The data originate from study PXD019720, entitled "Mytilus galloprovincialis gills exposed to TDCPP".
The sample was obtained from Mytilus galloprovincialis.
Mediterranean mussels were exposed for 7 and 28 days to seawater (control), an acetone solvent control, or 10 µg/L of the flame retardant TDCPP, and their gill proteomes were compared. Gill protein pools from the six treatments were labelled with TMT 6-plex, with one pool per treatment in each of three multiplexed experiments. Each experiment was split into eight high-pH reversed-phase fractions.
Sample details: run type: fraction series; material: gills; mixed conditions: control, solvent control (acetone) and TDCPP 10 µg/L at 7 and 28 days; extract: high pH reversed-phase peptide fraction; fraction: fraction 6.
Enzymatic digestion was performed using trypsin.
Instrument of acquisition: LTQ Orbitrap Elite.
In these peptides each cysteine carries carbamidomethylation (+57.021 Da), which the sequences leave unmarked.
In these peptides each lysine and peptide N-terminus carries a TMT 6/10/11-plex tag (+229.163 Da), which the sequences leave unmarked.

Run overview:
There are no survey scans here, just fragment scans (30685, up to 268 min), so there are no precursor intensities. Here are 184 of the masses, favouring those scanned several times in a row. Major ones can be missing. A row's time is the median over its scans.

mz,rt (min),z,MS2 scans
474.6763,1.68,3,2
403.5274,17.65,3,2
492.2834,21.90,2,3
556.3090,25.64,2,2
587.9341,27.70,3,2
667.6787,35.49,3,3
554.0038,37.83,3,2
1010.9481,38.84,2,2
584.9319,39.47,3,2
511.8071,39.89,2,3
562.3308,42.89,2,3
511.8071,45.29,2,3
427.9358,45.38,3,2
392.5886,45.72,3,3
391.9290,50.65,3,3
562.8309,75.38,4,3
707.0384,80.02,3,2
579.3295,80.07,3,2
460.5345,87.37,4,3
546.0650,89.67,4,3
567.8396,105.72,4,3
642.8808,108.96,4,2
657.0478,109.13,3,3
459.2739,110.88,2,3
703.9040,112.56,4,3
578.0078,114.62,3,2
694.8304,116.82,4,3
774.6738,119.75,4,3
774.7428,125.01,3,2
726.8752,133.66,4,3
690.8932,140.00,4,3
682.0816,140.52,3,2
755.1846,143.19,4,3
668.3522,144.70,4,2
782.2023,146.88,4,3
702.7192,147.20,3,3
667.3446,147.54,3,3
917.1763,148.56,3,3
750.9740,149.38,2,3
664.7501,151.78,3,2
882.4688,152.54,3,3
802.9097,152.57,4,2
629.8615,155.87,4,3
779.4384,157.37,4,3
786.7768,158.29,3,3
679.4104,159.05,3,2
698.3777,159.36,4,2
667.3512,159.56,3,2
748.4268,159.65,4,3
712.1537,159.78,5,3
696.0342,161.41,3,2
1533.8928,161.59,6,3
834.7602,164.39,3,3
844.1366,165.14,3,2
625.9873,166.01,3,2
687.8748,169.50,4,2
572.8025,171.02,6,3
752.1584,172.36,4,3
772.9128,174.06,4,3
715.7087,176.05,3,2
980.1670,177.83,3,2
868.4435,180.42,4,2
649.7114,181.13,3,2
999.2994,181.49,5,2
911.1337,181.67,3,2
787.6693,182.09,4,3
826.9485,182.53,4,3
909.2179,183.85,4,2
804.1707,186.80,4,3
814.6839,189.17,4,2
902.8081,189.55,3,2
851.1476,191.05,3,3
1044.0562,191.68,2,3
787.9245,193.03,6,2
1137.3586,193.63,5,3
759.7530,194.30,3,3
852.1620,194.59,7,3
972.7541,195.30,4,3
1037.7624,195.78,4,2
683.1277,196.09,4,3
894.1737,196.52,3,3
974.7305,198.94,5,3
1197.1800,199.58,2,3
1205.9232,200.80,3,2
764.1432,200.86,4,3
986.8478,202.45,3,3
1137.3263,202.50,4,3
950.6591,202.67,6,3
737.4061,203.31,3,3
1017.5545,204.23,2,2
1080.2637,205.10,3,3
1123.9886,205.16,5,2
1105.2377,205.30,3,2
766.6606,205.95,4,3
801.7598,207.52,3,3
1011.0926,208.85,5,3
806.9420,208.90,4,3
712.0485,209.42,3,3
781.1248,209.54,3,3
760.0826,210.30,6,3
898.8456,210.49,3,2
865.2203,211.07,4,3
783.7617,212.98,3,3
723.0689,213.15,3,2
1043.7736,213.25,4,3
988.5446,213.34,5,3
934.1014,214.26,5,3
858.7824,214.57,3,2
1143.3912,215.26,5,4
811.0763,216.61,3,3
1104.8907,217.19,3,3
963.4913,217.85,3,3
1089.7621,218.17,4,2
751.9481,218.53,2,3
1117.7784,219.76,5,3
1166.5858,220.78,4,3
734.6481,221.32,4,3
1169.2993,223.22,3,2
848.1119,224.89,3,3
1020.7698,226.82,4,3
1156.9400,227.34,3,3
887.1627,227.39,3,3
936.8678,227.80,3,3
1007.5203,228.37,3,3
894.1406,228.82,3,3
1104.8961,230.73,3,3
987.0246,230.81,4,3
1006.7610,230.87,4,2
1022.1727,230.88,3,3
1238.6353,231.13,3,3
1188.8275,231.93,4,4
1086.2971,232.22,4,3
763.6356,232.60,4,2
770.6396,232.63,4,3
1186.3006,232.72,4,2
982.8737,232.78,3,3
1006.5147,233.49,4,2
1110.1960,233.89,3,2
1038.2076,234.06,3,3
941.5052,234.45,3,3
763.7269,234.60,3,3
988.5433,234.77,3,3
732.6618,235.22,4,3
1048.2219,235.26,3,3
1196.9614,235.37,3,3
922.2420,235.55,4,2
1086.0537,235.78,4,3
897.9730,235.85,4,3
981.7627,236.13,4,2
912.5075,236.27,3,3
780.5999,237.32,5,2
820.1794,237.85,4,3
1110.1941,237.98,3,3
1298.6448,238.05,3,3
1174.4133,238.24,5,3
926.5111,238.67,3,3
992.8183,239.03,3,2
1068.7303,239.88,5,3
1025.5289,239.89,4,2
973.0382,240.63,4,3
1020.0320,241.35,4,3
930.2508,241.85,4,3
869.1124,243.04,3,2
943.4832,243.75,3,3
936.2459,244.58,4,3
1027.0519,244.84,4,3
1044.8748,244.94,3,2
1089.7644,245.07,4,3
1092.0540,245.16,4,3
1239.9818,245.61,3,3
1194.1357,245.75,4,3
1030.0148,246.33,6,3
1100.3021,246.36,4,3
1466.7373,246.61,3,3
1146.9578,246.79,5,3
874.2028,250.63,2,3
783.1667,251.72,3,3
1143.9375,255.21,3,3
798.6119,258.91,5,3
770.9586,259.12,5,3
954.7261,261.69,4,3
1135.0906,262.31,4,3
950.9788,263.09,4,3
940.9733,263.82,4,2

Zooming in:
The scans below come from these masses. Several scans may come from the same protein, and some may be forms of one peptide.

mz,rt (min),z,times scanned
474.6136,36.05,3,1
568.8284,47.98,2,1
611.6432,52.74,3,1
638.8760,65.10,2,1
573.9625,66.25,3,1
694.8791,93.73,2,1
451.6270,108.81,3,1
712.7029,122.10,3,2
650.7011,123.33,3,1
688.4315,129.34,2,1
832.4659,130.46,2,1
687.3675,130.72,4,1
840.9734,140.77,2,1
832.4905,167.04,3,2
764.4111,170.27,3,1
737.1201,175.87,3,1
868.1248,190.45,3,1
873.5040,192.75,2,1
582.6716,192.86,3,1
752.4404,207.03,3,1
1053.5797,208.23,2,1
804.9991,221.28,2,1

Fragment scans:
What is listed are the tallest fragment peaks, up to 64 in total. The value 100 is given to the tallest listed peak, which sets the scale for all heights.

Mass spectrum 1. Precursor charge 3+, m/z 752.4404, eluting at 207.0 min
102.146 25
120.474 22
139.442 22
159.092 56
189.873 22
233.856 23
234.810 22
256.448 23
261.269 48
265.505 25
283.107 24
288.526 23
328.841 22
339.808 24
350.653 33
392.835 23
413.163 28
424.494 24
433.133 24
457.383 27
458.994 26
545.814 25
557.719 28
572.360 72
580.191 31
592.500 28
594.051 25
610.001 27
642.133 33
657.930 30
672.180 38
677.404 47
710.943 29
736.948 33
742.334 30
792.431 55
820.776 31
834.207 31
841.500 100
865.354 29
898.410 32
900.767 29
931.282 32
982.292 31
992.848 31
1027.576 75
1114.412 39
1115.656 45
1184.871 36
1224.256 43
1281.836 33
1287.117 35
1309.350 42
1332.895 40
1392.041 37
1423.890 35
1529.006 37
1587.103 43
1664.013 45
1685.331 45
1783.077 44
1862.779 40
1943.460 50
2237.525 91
Fragment annotation: 677.404 y4+; 792.431 y5+ +D; 1115.656 y8+ +PLI; 572.360 b3+ +TLQ; 841.500 b6+ +PTA; 1027.576 b7+ +W; 159.092 W immonium
ID: TLQPTAWIPLIDATEK (90%)
Source protein: Uncharacterized protein (MGAL_10B063965, A0A8B6E9W8)

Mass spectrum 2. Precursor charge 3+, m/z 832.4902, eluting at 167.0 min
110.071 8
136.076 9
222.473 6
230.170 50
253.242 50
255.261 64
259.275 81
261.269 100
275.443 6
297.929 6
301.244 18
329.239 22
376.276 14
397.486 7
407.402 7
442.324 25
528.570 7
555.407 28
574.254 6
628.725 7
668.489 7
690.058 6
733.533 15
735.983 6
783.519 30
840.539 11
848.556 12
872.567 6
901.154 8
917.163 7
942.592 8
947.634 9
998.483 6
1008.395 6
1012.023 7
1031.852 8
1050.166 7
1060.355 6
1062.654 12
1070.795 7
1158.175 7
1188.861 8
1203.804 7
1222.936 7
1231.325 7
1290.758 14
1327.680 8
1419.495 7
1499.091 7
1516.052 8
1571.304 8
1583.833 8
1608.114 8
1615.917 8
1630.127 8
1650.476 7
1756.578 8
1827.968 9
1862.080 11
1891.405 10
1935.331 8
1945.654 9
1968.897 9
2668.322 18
Fragment annotation: 376.276 y1+ +K; 733.533 y2+ +K; 848.556 y3+ +D; 947.634 y4+ +V; 1062.654 y5+ +D; 1290.758 y7+ +DI; 1827.968 y12+; 329.239 b1+ +V; 442.324 b2+ +L; 555.407 b3+ +L; 668.489 b4+ +L; 783.519 b5+ +D; 840.539 b6+ +G; 301.244 a1+; 136.076 Y immonium; 230.170 tag ion
ID: VLLLDGTTYDIDVDKK (99%)
Source protein: Erythrocyte membrane protein band 4.1 (MGAL_10B051816, A0A8B6ENJ2)

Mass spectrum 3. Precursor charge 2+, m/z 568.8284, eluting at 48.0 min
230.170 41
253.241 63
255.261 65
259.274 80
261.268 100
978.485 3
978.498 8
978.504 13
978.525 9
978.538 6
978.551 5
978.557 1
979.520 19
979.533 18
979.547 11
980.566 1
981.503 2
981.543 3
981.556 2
Fragment annotation: -
ID: not identified

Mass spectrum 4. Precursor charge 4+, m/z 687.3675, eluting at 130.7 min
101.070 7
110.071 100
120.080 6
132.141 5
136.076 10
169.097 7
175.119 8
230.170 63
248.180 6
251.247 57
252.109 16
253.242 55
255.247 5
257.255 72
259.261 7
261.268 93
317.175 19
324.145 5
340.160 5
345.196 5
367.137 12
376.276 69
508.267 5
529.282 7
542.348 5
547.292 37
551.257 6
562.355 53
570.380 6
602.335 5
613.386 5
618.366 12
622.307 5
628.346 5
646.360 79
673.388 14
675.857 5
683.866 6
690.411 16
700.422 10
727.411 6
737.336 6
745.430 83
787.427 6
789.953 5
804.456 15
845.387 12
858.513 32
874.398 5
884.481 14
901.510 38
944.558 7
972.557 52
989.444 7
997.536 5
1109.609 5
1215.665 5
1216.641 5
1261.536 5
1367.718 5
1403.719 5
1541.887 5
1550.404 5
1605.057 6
Fragment annotation: 376.276 y1+ +K; 562.355 y2+ +W; 690.411 y3+ +Q; 804.456 y4+ +N; 901.510 y5+ +P; 345.196 b1+ +D; 547.292 b3+ +TT; 646.360 b4+ +V; 745.430 b5+ +V; 858.513 b6+ +I; 972.557 b7+ +N; 1109.609 b8+ +H; 683.866 b10++ +WA; 673.388 y3-NH3+; 787.427 y4-NH3+; 884.481 y5-NH3+; 529.282 b3-H2O+; 628.346 b4-H2O+; 727.411 b5-H2O+; 618.366 a4+; 944.558 a7+; 252.109 NH internal; 324.145 HW internal; 340.160 PNQ internal; 367.137 HND internal; 508.267 HWAL internal; 101.070 Q immonium; 110.071 H immonium; 230.170 tag ion
ID: DTTVVINHWALHNDPNQWK (99%)
Source protein: Steroid 21-hydroxylase (MGAL_10B042618, A0A8B6EI42)

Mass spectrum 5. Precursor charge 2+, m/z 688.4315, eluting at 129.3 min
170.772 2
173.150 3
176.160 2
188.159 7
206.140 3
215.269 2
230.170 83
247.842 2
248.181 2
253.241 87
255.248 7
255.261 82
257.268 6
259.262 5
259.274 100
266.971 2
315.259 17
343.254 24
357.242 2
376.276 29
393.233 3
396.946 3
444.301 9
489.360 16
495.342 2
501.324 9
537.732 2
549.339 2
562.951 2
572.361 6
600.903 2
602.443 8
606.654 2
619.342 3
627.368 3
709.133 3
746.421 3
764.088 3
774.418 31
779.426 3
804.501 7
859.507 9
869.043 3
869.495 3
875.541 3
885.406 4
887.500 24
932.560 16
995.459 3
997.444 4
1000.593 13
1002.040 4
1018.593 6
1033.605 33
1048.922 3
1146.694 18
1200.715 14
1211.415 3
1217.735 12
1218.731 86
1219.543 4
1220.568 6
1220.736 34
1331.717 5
Fragment annotation: 376.276 y1+ +K; 489.360 y2+ +L; 602.443 y3+ +L; 804.501 y5+ +DS; 875.541 y6+ +A; 932.560 y7+ +G; 1033.605 y8+ +T; 343.254 b1+ +L; 444.301 b2+ +T; 501.324 b3+ +G; 572.361 b4+ +A; 774.418 b6+ +DS; 887.500 b7+ +L; 1000.593 b8+ +L; 869.495 b7-H2O+; 315.259 a1+; 746.421 a6+; 859.507 a7+; 230.170 tag ion
ID: LTGADSLLK (99%)
Source protein: Sodium/potassium-transporting ATPase subunit beta (MGAL_10B069418, A0A8B6G2E0)

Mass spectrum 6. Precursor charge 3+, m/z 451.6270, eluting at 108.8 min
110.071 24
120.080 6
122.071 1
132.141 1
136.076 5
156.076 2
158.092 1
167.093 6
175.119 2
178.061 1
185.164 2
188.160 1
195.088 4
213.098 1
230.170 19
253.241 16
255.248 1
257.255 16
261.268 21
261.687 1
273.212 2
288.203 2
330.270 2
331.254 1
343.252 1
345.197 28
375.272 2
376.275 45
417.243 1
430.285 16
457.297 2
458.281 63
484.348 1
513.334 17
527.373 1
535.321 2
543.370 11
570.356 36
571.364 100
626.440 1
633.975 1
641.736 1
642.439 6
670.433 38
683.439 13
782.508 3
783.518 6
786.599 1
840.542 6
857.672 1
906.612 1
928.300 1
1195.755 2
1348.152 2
Fragment annotation: 376.275 y1+ +K; 513.334 y2+ +H; 570.356 y3+ +G; 683.439 y4+ +L; 782.508 y5+ +V; 345.197 b1+ +D; 458.281 b2+ +I; 571.364 b3+ +L; 670.433 b4+ +V; 783.518 b5+ +L; 840.542 b6+ +G; 430.285 a2+; 543.370 a3+; 642.439 a4+; 167.093 GH-CO internal; 195.088 GH internal; 110.071 H immonium; 230.170 tag ion
ID: DILVLGHK (99%)
Source protein: Cytoplasmic phosphatidylinositol transfer protein 1 (MGAL_10B081384, A0A8B6BHL6)

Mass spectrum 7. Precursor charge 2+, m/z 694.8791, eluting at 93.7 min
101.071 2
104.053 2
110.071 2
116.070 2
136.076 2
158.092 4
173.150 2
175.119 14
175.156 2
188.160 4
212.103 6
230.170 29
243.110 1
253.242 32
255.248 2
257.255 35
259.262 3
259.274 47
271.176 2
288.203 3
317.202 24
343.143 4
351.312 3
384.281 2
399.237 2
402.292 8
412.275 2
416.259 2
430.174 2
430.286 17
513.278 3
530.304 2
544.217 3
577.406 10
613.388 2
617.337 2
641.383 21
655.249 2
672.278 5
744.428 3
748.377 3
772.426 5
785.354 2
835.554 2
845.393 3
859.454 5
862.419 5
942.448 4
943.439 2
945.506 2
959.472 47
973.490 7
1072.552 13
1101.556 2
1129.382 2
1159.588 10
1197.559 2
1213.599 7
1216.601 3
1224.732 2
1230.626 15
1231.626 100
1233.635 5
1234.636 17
Fragment annotation: 175.119 y1+ +R; 288.203 y2+ +I; 416.259 y3+ +Q; 530.304 y4+ +N; 617.337 y5+ +S; 748.377 y6+ +M; 862.419 y7+ +N; 959.472 y8+ +P; 1072.552 y9+ +L; 317.202 b1+ +S; 430.286 b2+ +L; 641.383 b4+ +PN; 772.426 b5+ +M; 859.454 b6+ +S; 973.490 b7+ +N; 1101.556 b8+ +Q; 158.092 y1-NH3+; 271.176 y2-NH3+; 399.237 y3-NH3+; 513.278 y4-NH3+; 845.393 y7-NH3+; 942.448 y8-NH3+; 412.275 b2-H2O+; 402.292 a2+; 613.388 a4+; 744.428 a5+; 945.506 a7+; 343.143 PNM internal; 430.174 PNMS internal; 544.217 PNMSN internal; 672.278 PNMSNQ internal; 101.071 Q immonium; 104.053 M immonium; 230.170 tag ion
ID: SLPNMSNQIR (99%)
Source protein: Uncharacterized protein (MGAL_10B063965, A0A8B6E9W8)

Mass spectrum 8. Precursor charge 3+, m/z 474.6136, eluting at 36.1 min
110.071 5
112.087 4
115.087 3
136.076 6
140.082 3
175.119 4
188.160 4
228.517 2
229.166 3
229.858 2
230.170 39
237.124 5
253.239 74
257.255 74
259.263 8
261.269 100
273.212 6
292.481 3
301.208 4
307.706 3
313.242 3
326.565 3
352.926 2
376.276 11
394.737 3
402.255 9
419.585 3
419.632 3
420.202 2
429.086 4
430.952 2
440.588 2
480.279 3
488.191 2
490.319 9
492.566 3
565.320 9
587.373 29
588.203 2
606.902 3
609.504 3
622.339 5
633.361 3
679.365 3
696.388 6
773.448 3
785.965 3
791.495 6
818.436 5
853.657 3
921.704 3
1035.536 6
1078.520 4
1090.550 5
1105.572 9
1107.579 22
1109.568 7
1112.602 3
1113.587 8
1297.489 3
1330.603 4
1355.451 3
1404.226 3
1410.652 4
Fragment annotation: 376.276 y1+ +K; 490.319 y2+ +N; 587.373 y3+ +P; 301.208 b1+ +A; 402.255 b2+ +T; 565.320 b3+ +Y; 622.339 b4+ +G; 679.365 b5+ +G; 818.436 b6-NH3+; 273.212 a1+; 112.087 R-NH3 immonium; 136.076 Y immonium; 230.170 tag ion
ID: ATYGGRPNK (99%)
Source protein: Erythrocyte membrane protein band 4.1 (MGAL_10B051816, A0A8B6ENJ2)

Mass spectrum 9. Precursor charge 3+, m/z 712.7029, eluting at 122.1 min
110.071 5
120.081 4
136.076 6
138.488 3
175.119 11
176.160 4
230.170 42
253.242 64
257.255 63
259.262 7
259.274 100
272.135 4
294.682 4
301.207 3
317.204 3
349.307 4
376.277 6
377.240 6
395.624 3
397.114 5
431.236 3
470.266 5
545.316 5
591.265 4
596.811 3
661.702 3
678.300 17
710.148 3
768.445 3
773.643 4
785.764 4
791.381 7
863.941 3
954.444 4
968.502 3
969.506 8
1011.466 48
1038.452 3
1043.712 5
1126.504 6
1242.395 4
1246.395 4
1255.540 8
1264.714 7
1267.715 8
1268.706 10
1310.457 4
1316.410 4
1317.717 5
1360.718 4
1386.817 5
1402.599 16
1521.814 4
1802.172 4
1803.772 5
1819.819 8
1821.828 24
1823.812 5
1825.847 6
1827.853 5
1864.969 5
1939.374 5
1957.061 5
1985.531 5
Fragment annotation: 175.119 y1+ +R; 431.236 y4+ +AAN; 591.265 y5+ +C; 678.300 y6+ +S; 791.381 y7+ +I; 954.444 y8+ +Y; 1011.466 y9+ +G; 1126.504 y10+ +D; 1255.540 y11+ +E; 1402.599 y12+ +F; 377.240 b1+ +F; 272.135 y2-NH3+; 120.081 F immonium; 136.076 Y immonium; 230.170 tag ion
ID: FKFEDGYISCAANR (99%)
Source protein: Doublecortin domain-containing protein (MGAL_10B034924, A0A8B6HHC7)

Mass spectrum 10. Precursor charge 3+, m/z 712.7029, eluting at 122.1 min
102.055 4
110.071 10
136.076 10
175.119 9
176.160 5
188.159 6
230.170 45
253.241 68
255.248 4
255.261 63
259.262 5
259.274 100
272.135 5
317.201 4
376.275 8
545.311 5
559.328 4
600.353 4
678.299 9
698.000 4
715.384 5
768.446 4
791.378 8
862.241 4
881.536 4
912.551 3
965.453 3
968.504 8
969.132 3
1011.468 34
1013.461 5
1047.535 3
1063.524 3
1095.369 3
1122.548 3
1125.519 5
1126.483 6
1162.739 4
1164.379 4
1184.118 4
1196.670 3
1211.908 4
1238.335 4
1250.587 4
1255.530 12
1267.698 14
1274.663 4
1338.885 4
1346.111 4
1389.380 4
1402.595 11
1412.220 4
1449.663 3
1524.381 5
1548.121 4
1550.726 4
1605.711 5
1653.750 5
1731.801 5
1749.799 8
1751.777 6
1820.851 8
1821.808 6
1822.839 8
Same precursor as scan 9 and at about the same time. Recurring here: scan 9's y1+, y6+, y7+, y9+, y10+, y11+ and y12+.
Fragment annotation: 175.119 y1+ +R; 678.299 y6+; 791.378 y7+ +I; 1011.468 y9+ +GY; 1126.483 y10+ +D; 1255.530 y11+ +E; 1402.595 y12+ +F; 272.135 y2-NH3+; 102.055 E immonium; 136.076 Y immonium; 230.170 tag ion
ID: FKFEDGYISCAANR (99%)
Source protein: Doublecortin domain-containing protein (MGAL_10B034924, A0A8B6HHC7)

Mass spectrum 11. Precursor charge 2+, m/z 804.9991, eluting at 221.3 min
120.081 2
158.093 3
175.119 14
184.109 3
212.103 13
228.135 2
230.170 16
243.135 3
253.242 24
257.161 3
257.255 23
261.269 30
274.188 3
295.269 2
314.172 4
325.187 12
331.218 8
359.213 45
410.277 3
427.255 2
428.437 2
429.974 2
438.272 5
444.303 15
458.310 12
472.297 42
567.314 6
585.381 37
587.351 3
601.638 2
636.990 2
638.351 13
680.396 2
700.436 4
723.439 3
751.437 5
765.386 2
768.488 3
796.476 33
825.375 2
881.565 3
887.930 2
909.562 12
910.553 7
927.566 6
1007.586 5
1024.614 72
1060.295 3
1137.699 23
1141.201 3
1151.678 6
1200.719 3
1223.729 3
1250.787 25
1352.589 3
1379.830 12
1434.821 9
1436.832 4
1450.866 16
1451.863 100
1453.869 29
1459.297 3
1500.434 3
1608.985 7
Fragment annotation: 175.119 y1+ +R; 274.188 y2+ +V; 458.310 y4+ +AI; 587.351 y5+ +E; 700.436 y6+ +L; 927.566 y8+ +NI; 1024.614 y9+ +P; 1137.699 y10+ +I; 1250.787 y11+ +I; 359.213 b1+ +E; 472.297 b2+ +I; 585.381 b3+ +I; 796.476 b5+ +PN; 909.562 b6+ +I; 1151.678 b8+ +LE; 158.093 y1-NH3+; 257.161 y2-NH3+; 1007.586 y9-NH3+; 331.218 a1+; 444.303 a2+; 881.565 a6+; 1608.985 p+; 184.109 PN-CO internal; 212.103 PN internal; 228.135 NI internal; 243.135 LE internal; 314.172 LEA internal; 325.187 IPN internal; 427.255 ILEA internal; 438.272 IIPN internal; 567.314 PNILE internal; 638.351 PNILEA internal; 230.170 tag ion
ID: EIIPNILEAIVR (99%)
Source protein: Mitochondrial import inner membrane translocase subunit TIM44 (MGAL_10B046985, A0A8B6H3K7)

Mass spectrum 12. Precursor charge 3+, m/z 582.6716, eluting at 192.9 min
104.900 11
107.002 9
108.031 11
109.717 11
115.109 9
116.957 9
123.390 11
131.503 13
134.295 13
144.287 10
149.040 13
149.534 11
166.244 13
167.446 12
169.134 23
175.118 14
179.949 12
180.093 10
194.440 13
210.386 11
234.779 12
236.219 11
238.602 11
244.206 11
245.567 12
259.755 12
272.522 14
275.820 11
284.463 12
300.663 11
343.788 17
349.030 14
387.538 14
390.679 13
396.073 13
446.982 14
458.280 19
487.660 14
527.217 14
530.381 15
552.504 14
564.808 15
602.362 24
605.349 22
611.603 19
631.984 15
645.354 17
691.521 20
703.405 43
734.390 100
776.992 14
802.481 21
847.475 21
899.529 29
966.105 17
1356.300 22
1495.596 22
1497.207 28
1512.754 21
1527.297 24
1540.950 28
Fragment annotation: 175.118 y1+ +R; 602.362 y6+; 703.405 y7+ +T; 802.481 y8+ +V; 899.529 y9+ +P; 458.280 b2+ +DL; 605.349 b3+ +F; 734.390 b4+ +E; 847.475 b5+ +I
ID: DLFEIPVTGLGVTR (99%)
Source protein: Uncharacterized protein (MGAL_10B044265, A0A8B6BHE2)

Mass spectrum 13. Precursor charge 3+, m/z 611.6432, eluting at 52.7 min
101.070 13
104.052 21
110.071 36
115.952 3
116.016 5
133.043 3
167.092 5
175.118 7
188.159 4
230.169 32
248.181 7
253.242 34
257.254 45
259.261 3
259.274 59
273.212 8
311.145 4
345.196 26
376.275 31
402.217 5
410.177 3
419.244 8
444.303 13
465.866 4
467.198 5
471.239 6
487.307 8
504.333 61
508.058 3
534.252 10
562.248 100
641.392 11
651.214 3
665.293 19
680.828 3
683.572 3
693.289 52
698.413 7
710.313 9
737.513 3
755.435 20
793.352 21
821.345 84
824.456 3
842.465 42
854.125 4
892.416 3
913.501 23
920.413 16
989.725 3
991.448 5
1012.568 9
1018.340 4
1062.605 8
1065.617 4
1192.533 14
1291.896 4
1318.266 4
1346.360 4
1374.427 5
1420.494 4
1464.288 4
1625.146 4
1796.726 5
Fragment annotation: 376.275 y1+ +K; 504.333 y2+ +Q; 641.392 y3+ +H; 698.413 y4+ +G; 755.435 y5+ +G; 842.465 y6+ +S; 913.501 y7+ +A; 1012.568 y8+ +V; 345.196 b1+ +N[+0.9840]; 402.217 b2+ +G; 562.248 b3+ +C; 693.289 b4+ +M; 821.345 b5+ +Q; 920.413 b6+ +V; 991.448 b7+ +A; 1192.533 b10+ +SGG; 665.293 b11++ +H; 487.307 y2-NH3+; 824.456 y6-H2O+; 534.252 a3+; 793.352 a5+; 892.416 a6+; 101.070 Q immonium; 104.052 M immonium; 110.071 H immonium; 133.043 C(cam) immonium; 230.169 tag ion
ID: N[+0.9840]GCMQVASGGHQK (99%)
Source protein: Uncharacterized protein (MGAL_10B063965, A0A8B6E9W8)

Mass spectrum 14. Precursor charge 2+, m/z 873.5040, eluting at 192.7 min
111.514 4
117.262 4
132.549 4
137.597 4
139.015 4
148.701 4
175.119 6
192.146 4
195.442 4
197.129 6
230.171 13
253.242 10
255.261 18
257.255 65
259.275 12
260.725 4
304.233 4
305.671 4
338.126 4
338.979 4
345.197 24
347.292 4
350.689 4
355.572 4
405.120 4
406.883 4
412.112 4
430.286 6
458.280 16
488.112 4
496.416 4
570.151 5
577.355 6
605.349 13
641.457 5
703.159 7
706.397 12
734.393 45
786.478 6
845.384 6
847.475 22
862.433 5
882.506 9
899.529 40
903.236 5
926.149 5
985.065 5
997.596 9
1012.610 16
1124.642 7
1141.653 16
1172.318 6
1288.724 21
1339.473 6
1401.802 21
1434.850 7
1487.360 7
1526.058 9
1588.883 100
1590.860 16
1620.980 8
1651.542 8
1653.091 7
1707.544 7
The same neutral mass as scan 12, in a different charge state and at about the same time. Shared peaks include that scan's b2+, b3+, b4+, b5+, y1+ and y9+.
Fragment annotation: 175.119 y1+ +R; 899.529 y9+; 1012.610 y10+ +I; 1141.653 y11+ +E; 1288.724 y12+ +F; 1401.802 y13+ +L; 345.197 b1+ +D; 458.280 b2+ +L; 605.349 b3+ +F; 734.393 b4+ +E; 847.475 b5+ +I; 882.506 y9-NH3+; 430.286 a2+; 577.355 a3+; 706.397 a4+; 230.171 tag ion
ID: DLFEIPVTGLGVTR (90%)
Source protein: Uncharacterized protein (MGAL_10B044265, A0A8B6BHE2)

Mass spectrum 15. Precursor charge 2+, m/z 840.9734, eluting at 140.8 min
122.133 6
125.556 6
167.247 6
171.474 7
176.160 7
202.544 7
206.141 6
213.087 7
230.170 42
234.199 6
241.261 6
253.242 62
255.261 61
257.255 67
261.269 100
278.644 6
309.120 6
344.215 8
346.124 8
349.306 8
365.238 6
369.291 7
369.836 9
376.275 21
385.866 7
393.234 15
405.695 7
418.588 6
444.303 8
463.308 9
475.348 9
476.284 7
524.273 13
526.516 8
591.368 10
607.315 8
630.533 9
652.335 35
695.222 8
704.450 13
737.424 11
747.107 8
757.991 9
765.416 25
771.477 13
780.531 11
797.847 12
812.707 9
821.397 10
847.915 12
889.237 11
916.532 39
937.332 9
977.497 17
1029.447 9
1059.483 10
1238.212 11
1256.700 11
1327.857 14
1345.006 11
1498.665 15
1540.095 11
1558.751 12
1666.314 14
Fragment annotation: 376.275 y1+ +K; 463.308 y2+ +S; 591.368 y3+ +Q; 704.450 y4+ +I; 916.532 y6+ +PD; 393.234 b1+ +Y; 524.273 b2+ +M; 652.335 b4+ +AG; 765.416 b5+ +L; 977.497 b7+ +PD; 365.238 a1+; 737.424 a5+; 230.170 tag ion
ID: YMAGLPDIQSK (99%)
Source protein: Steroid 21-hydroxylase (MGAL_10B042618, A0A8B6EI42)

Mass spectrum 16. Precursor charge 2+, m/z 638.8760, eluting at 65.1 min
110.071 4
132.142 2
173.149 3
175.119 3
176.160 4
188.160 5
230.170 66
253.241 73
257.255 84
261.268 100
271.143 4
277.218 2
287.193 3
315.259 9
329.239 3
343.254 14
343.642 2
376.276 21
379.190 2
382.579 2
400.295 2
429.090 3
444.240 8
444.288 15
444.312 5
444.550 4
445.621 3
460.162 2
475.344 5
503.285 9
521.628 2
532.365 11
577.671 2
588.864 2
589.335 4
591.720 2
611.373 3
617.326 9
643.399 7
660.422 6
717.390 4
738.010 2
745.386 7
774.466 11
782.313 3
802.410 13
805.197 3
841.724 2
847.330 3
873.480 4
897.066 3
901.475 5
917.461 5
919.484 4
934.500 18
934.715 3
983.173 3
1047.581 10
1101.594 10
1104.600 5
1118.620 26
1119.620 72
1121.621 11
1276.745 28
Fragment annotation: 376.276 y1+ +K; 475.344 y2+ +V; 532.365 y3+ +G; 660.422 y4+ +Q; 774.466 y5+ +N; 934.500 y6+ +C; 343.254 b1+ +I; 503.285 b2+ +C; 617.326 b3+ +N; 745.386 b4+ +Q; 802.410 b5+ +G; 901.475 b6+ +V; 643.399 y4-NH3+; 315.259 a1+; 589.335 a3+; 717.390 a4+; 873.480 a6+; 1276.745 p+; 460.162 CNQG internal; 230.170 tag ion
ID: ICNQGVK (99%)
Source protein: Prolyl 4-hydroxylase (MGAL_10B069741, A0A8B6BNE1)

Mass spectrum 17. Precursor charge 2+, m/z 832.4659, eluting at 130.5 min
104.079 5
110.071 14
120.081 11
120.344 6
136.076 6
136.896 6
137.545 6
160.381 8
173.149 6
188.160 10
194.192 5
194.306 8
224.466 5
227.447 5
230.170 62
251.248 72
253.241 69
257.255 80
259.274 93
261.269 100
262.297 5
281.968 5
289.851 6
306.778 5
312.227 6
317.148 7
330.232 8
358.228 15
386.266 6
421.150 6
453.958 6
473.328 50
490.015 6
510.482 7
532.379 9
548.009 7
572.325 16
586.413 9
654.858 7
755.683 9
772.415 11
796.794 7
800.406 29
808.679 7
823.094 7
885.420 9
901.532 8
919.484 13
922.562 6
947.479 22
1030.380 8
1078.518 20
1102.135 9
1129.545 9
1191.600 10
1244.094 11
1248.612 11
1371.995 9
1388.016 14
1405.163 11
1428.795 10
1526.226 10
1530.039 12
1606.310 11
Fragment annotation: 473.328 y2+ +PK; 586.413 y3+ +L; 358.228 b1+ +Q; 572.325 b3+ +VD; 800.406 b5+ +NN; 947.479 b6+ +F; 1078.518 b7+ +M; 1191.600 b8+ +L; 330.232 a1+; 772.415 a5+; 919.484 a6+; 120.081 F immonium; 230.170 tag ion
ID: QVDNNFMLPK (99%)
Source protein: Uncharacterized protein (MGAL_10B047309, A0A8B6F7G1)

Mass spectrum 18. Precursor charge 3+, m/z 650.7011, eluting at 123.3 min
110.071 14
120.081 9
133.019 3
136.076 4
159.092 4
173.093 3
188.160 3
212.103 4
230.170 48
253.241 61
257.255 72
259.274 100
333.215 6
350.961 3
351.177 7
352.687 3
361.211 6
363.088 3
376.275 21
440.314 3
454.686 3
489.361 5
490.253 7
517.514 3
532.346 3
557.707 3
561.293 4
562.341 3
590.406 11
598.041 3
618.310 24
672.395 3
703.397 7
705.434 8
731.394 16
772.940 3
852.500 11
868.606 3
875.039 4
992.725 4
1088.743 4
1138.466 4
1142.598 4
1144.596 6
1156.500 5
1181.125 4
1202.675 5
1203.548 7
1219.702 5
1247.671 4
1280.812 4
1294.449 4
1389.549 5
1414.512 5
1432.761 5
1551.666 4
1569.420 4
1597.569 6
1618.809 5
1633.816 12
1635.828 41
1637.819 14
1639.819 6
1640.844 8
Fragment annotation: 376.275 y1+ +K; 489.361 y2+ +L; 590.406 y3+ +T; 705.434 y4+ +D; 852.500 y5+ +F; 1219.702 y8+ +PNR; 361.211 b1+ +M; 490.253 b2+ +E; 561.293 b3+ +A; 618.310 b4+ +G; 731.394 b5+ +L; 1202.675 y8-NH3+; 333.215 a1+; 703.397 a5+; 120.081 F immonium; 230.170 tag ion
ID: MEAGLPNRFDTLK (99%)
Source protein: GPR158/179 extracellular domain-containing protein (MGAL_10B008143, A0A8B6F1F9)

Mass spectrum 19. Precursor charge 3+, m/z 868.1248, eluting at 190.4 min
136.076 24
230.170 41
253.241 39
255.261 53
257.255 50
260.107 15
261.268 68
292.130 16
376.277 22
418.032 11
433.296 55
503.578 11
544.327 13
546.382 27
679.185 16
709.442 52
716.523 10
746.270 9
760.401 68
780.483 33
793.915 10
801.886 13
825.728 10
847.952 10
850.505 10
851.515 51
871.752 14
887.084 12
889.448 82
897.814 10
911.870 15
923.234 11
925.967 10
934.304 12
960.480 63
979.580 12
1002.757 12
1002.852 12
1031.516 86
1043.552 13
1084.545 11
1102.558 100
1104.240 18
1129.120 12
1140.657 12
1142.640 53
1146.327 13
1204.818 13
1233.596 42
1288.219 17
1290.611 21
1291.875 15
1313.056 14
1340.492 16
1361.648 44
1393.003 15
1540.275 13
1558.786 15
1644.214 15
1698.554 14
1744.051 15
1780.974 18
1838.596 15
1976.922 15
Fragment annotation: 376.277 y1+ +K; 433.296 y2+ +G; 546.382 y3+ +L; 709.442 y4+ +Y; 780.483 y5+ +A; 851.515 y6+ +A; 979.580 y7+ +Q; 1142.640 y8+ +Y; 544.327 b3+ +SIN; 760.401 b5+ +TD; 889.448 b6+ +E; 960.480 b7+ +A; 1031.516 b8+ +A; 1102.558 b9+ +A; 1233.596 b10+ +M; 1290.611 b11+ +G; 1361.648 b12+ +A; 1084.545 b9-H2O+; 260.107 AMG internal; 292.130 YQ internal; 136.076 Y immonium; 230.170 tag ion
ID: SINTDEAAAMGAVYQAAYLGK (99%)
Source protein: Hypoxia up-regulated protein 1 (MGAL_10B092176A, A0A8B6D4X4)

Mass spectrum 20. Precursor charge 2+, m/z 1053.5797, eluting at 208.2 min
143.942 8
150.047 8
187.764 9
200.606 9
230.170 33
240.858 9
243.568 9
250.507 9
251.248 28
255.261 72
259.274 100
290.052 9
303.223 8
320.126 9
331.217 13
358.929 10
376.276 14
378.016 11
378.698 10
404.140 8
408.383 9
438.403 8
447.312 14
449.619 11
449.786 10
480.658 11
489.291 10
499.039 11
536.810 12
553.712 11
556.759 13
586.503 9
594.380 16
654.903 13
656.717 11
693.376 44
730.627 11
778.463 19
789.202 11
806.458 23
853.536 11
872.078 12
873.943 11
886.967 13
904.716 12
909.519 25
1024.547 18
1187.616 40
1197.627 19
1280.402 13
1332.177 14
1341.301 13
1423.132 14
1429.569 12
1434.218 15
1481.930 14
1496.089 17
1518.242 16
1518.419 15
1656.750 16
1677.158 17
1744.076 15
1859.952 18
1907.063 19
Fragment annotation: 376.276 y1+ +K; 447.312 y2+ +A; 594.380 y3+ +F; 909.519 y6+ +SLD; 1024.547 y7+ +D; 1187.616 y8+ +Y; 331.217 b1+ +T; 489.291 b3+ +TG; 693.376 b5+ +FG; 806.458 b6+ +L; 1197.627 b9+ +IYD; 303.223 a1+; 778.463 a6+; 230.170 tag ion
ID: TTGFGLIYDSLDFAK (99%)
Source protein: Small ribosomal subunit protein eS24 (MGAL_10B046296, A0A8B6BL09)

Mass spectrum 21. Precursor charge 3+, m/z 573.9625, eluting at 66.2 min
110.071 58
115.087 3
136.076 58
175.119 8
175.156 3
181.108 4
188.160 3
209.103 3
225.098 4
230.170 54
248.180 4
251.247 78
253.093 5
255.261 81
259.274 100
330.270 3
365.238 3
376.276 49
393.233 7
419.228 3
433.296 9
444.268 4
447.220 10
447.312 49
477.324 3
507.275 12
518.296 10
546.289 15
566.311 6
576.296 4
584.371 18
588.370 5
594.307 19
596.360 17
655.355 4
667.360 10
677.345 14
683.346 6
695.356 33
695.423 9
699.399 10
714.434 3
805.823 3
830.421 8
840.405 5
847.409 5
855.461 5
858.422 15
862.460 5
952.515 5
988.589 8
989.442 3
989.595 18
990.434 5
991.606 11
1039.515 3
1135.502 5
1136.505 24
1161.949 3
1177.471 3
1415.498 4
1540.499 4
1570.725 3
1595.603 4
Fragment annotation: 376.276 y1+ +K; 447.312 y2+ +A; 584.371 y3+ +H; 699.399 y4+ +D; 862.460 y5+ +Y; 393.233 b1+ +Y; 507.275 b2+ +N; 594.307 b3+ +S; 695.356 b4+ +T; 858.422 b5+ +Y; 1136.505 b7+ +YD; 576.296 b3-H2O+; 677.345 b4-H2O+; 840.405 b5-H2O+; 365.238 a1+; 566.311 a3+; 667.360 a4+; 830.421 a5+; 181.108 HA-CO internal; 209.103 HA internal; 225.098 DH-CO internal; 253.093 DH internal; 110.071 H immonium; 136.076 Y immonium; 230.170 tag ion
ID: YNSTYYDHAK (99%)
Source protein: Uncharacterized protein (MGAL_10B047309, A0A8B6F7G1)
Another precursor seems to contribute: GCVHSPCVYGK/3 at m/z 574.63, with 433.296 y2+; 447.220 b2+; 546.289 b3+; 596.360 y3+; 683.346 b4+; 695.423 y4+; 855.461 y5+; 952.515 y6+

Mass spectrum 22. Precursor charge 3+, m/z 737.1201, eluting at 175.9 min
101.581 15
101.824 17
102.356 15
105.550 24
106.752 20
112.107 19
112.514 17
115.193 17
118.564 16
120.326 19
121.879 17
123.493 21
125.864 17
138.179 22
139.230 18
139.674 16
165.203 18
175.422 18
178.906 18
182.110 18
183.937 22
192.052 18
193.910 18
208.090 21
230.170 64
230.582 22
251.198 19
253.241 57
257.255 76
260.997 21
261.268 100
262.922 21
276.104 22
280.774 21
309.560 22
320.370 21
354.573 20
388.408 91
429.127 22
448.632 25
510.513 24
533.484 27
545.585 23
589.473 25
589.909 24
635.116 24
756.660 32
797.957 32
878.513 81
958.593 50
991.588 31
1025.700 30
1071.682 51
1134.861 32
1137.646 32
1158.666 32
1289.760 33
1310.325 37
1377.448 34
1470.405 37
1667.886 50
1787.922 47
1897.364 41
Fragment annotation: 878.513 y5+; 991.588 y6+ +I; 958.593 b4+; 1071.682 b5+ +I; 230.170 tag ion
ID: KIEEIFIPLEYK (45%)
Source protein: CABIT domain-containing protein (MGAL_10B013547, A0A8B6DH54), if the peptide is right

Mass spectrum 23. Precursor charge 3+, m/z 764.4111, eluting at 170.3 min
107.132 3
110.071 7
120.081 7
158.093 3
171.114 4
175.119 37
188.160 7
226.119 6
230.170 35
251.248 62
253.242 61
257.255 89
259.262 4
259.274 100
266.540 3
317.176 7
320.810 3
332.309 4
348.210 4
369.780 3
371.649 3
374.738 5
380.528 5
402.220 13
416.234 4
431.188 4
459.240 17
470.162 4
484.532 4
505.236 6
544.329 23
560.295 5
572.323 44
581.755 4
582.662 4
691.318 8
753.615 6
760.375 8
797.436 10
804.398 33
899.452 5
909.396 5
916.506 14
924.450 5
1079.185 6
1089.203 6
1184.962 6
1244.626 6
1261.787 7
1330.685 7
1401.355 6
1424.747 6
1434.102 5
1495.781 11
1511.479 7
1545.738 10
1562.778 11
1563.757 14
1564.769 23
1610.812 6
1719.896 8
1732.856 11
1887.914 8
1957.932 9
Fragment annotation: 175.119 y1+ +R; 505.236 y4+ +TND; 691.318 y5+ +W; 804.398 y6+ +L; 1719.896 y12+; 402.220 b2+ +GD; 459.240 b3+ +G; 572.323 b4+ +L; 797.436 b6+ +PQ; 158.093 y1-NH3+; 544.329 a4+; 916.506 PQAFKD internal; 120.081 F immonium; 230.170 tag ion
ID: GDGLPQAFKDLWTNDR (99%)
Source protein: Uncharacterized protein (MGAL_10B063965, A0A8B6E9W8)

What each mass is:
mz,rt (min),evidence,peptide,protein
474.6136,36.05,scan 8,ATYGGRPNK,Erythrocyte membrane protein band 4.1 (A0A8B6ENJ2)
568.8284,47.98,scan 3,unknown,-
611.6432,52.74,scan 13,N[+0.9840]GCMQVASGGHQK,Uncharacterized protein (A0A8B6E9W8)
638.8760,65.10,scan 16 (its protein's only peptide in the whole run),ICNQGVK,Prolyl 4-hydroxylase (A0A8B6BNE1) (rests on one peptide)
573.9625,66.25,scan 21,YNSTYYDHAK,Uncharacterized protein (A0A8B6F7G1)
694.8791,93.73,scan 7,SLPNMSNQIR,Uncharacterized protein (A0A8B6E9W8)
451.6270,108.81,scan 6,DILVLGHK,Cytoplasmic phosphatidylinositol transfer protein 1 (A0A8B6BHL6)
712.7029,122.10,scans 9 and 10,FKFEDGYISCAANR,Doublecortin domain-containing protein (A0A8B6HHC7)
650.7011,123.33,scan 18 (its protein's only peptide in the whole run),MEAGLPNRFDTLK,GPR158/179 extracellular domain-containing protein (A0A8B6F1F9) (rests on one peptide)
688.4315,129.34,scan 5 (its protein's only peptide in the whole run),LTGADSLLK,Sodium/potassium-transporting ATPase subunit beta (A0A8B6G2E0) (rests on one peptide)
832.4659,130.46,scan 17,QVDNNFMLPK,Uncharacterized protein (A0A8B6F7G1)
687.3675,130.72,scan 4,DTTVVINHWALHNDPNQWK,Steroid 21-hydroxylase (A0A8B6EI42)
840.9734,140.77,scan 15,YMAGLPDIQSK,Steroid 21-hydroxylase (A0A8B6EI42)
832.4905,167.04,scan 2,VLLLDGTTYDIDVDKK,Erythrocyte membrane protein band 4.1 (A0A8B6ENJ2)
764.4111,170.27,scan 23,GDGLPQAFKDLWTNDR,Uncharacterized protein (A0A8B6E9W8)
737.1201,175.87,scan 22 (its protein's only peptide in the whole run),KIEEIFIPLEYK (only a guess),"CABIT domain-containing protein (A0A8B6DH54), if the peptide is right (rests on one peptide)"
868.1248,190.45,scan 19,SINTDEAAAMGAVYQAAYLGK,Hypoxia up-regulated protein 1 (A0A8B6D4X4)
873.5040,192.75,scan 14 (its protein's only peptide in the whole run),DLFEIPVTGLGVTR,Uncharacterized protein (A0A8B6BHE2) (rests on one peptide)
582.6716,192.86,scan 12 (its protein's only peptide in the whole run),DLFEIPVTGLGVTR,Uncharacterized protein (A0A8B6BHE2) (rests on one peptide)
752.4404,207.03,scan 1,TLQPTAWIPLIDATEK,Uncharacterized protein (A0A8B6E9W8)
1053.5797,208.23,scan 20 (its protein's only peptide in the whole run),TTGFGLIYDSLDFAK,Small ribosomal subunit protein eS24 (A0A8B6BL09) (rests on one peptide)
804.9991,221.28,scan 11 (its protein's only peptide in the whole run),EIIPNILEAIVR,Mitochondrial import inner membrane translocase subunit TIM44 (A0A8B6H3K7) (rests on one peptide)

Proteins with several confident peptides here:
- Scans 1, 7, 13 and 23: 4 peptides of Uncharacterized protein (MGAL_10B063965, A0A8B6E9W8). These scans cover residues 113-128, 177-205 and 261-270 of its 373 residues.
- Scans 2 and 8: 2 peptides of Erythrocyte membrane protein band 4.1 (MGAL_10B051816, A0A8B6ENJ2). These scans cover residues 27-42 and 355-363 of its 659 residues.
- Scans 4 and 15: 2 peptides of Steroid 21-hydroxylase (MGAL_10B042618, A0A8B6EI42). These scans cover residues 321-331 and 393-411 of its 502 residues.
- Scans 17 and 21: 2 peptides of Uncharacterized protein (MGAL_10B047309, A0A8B6F7G1). These scans cover residues 163-172 and 204-213 of its 256 residues.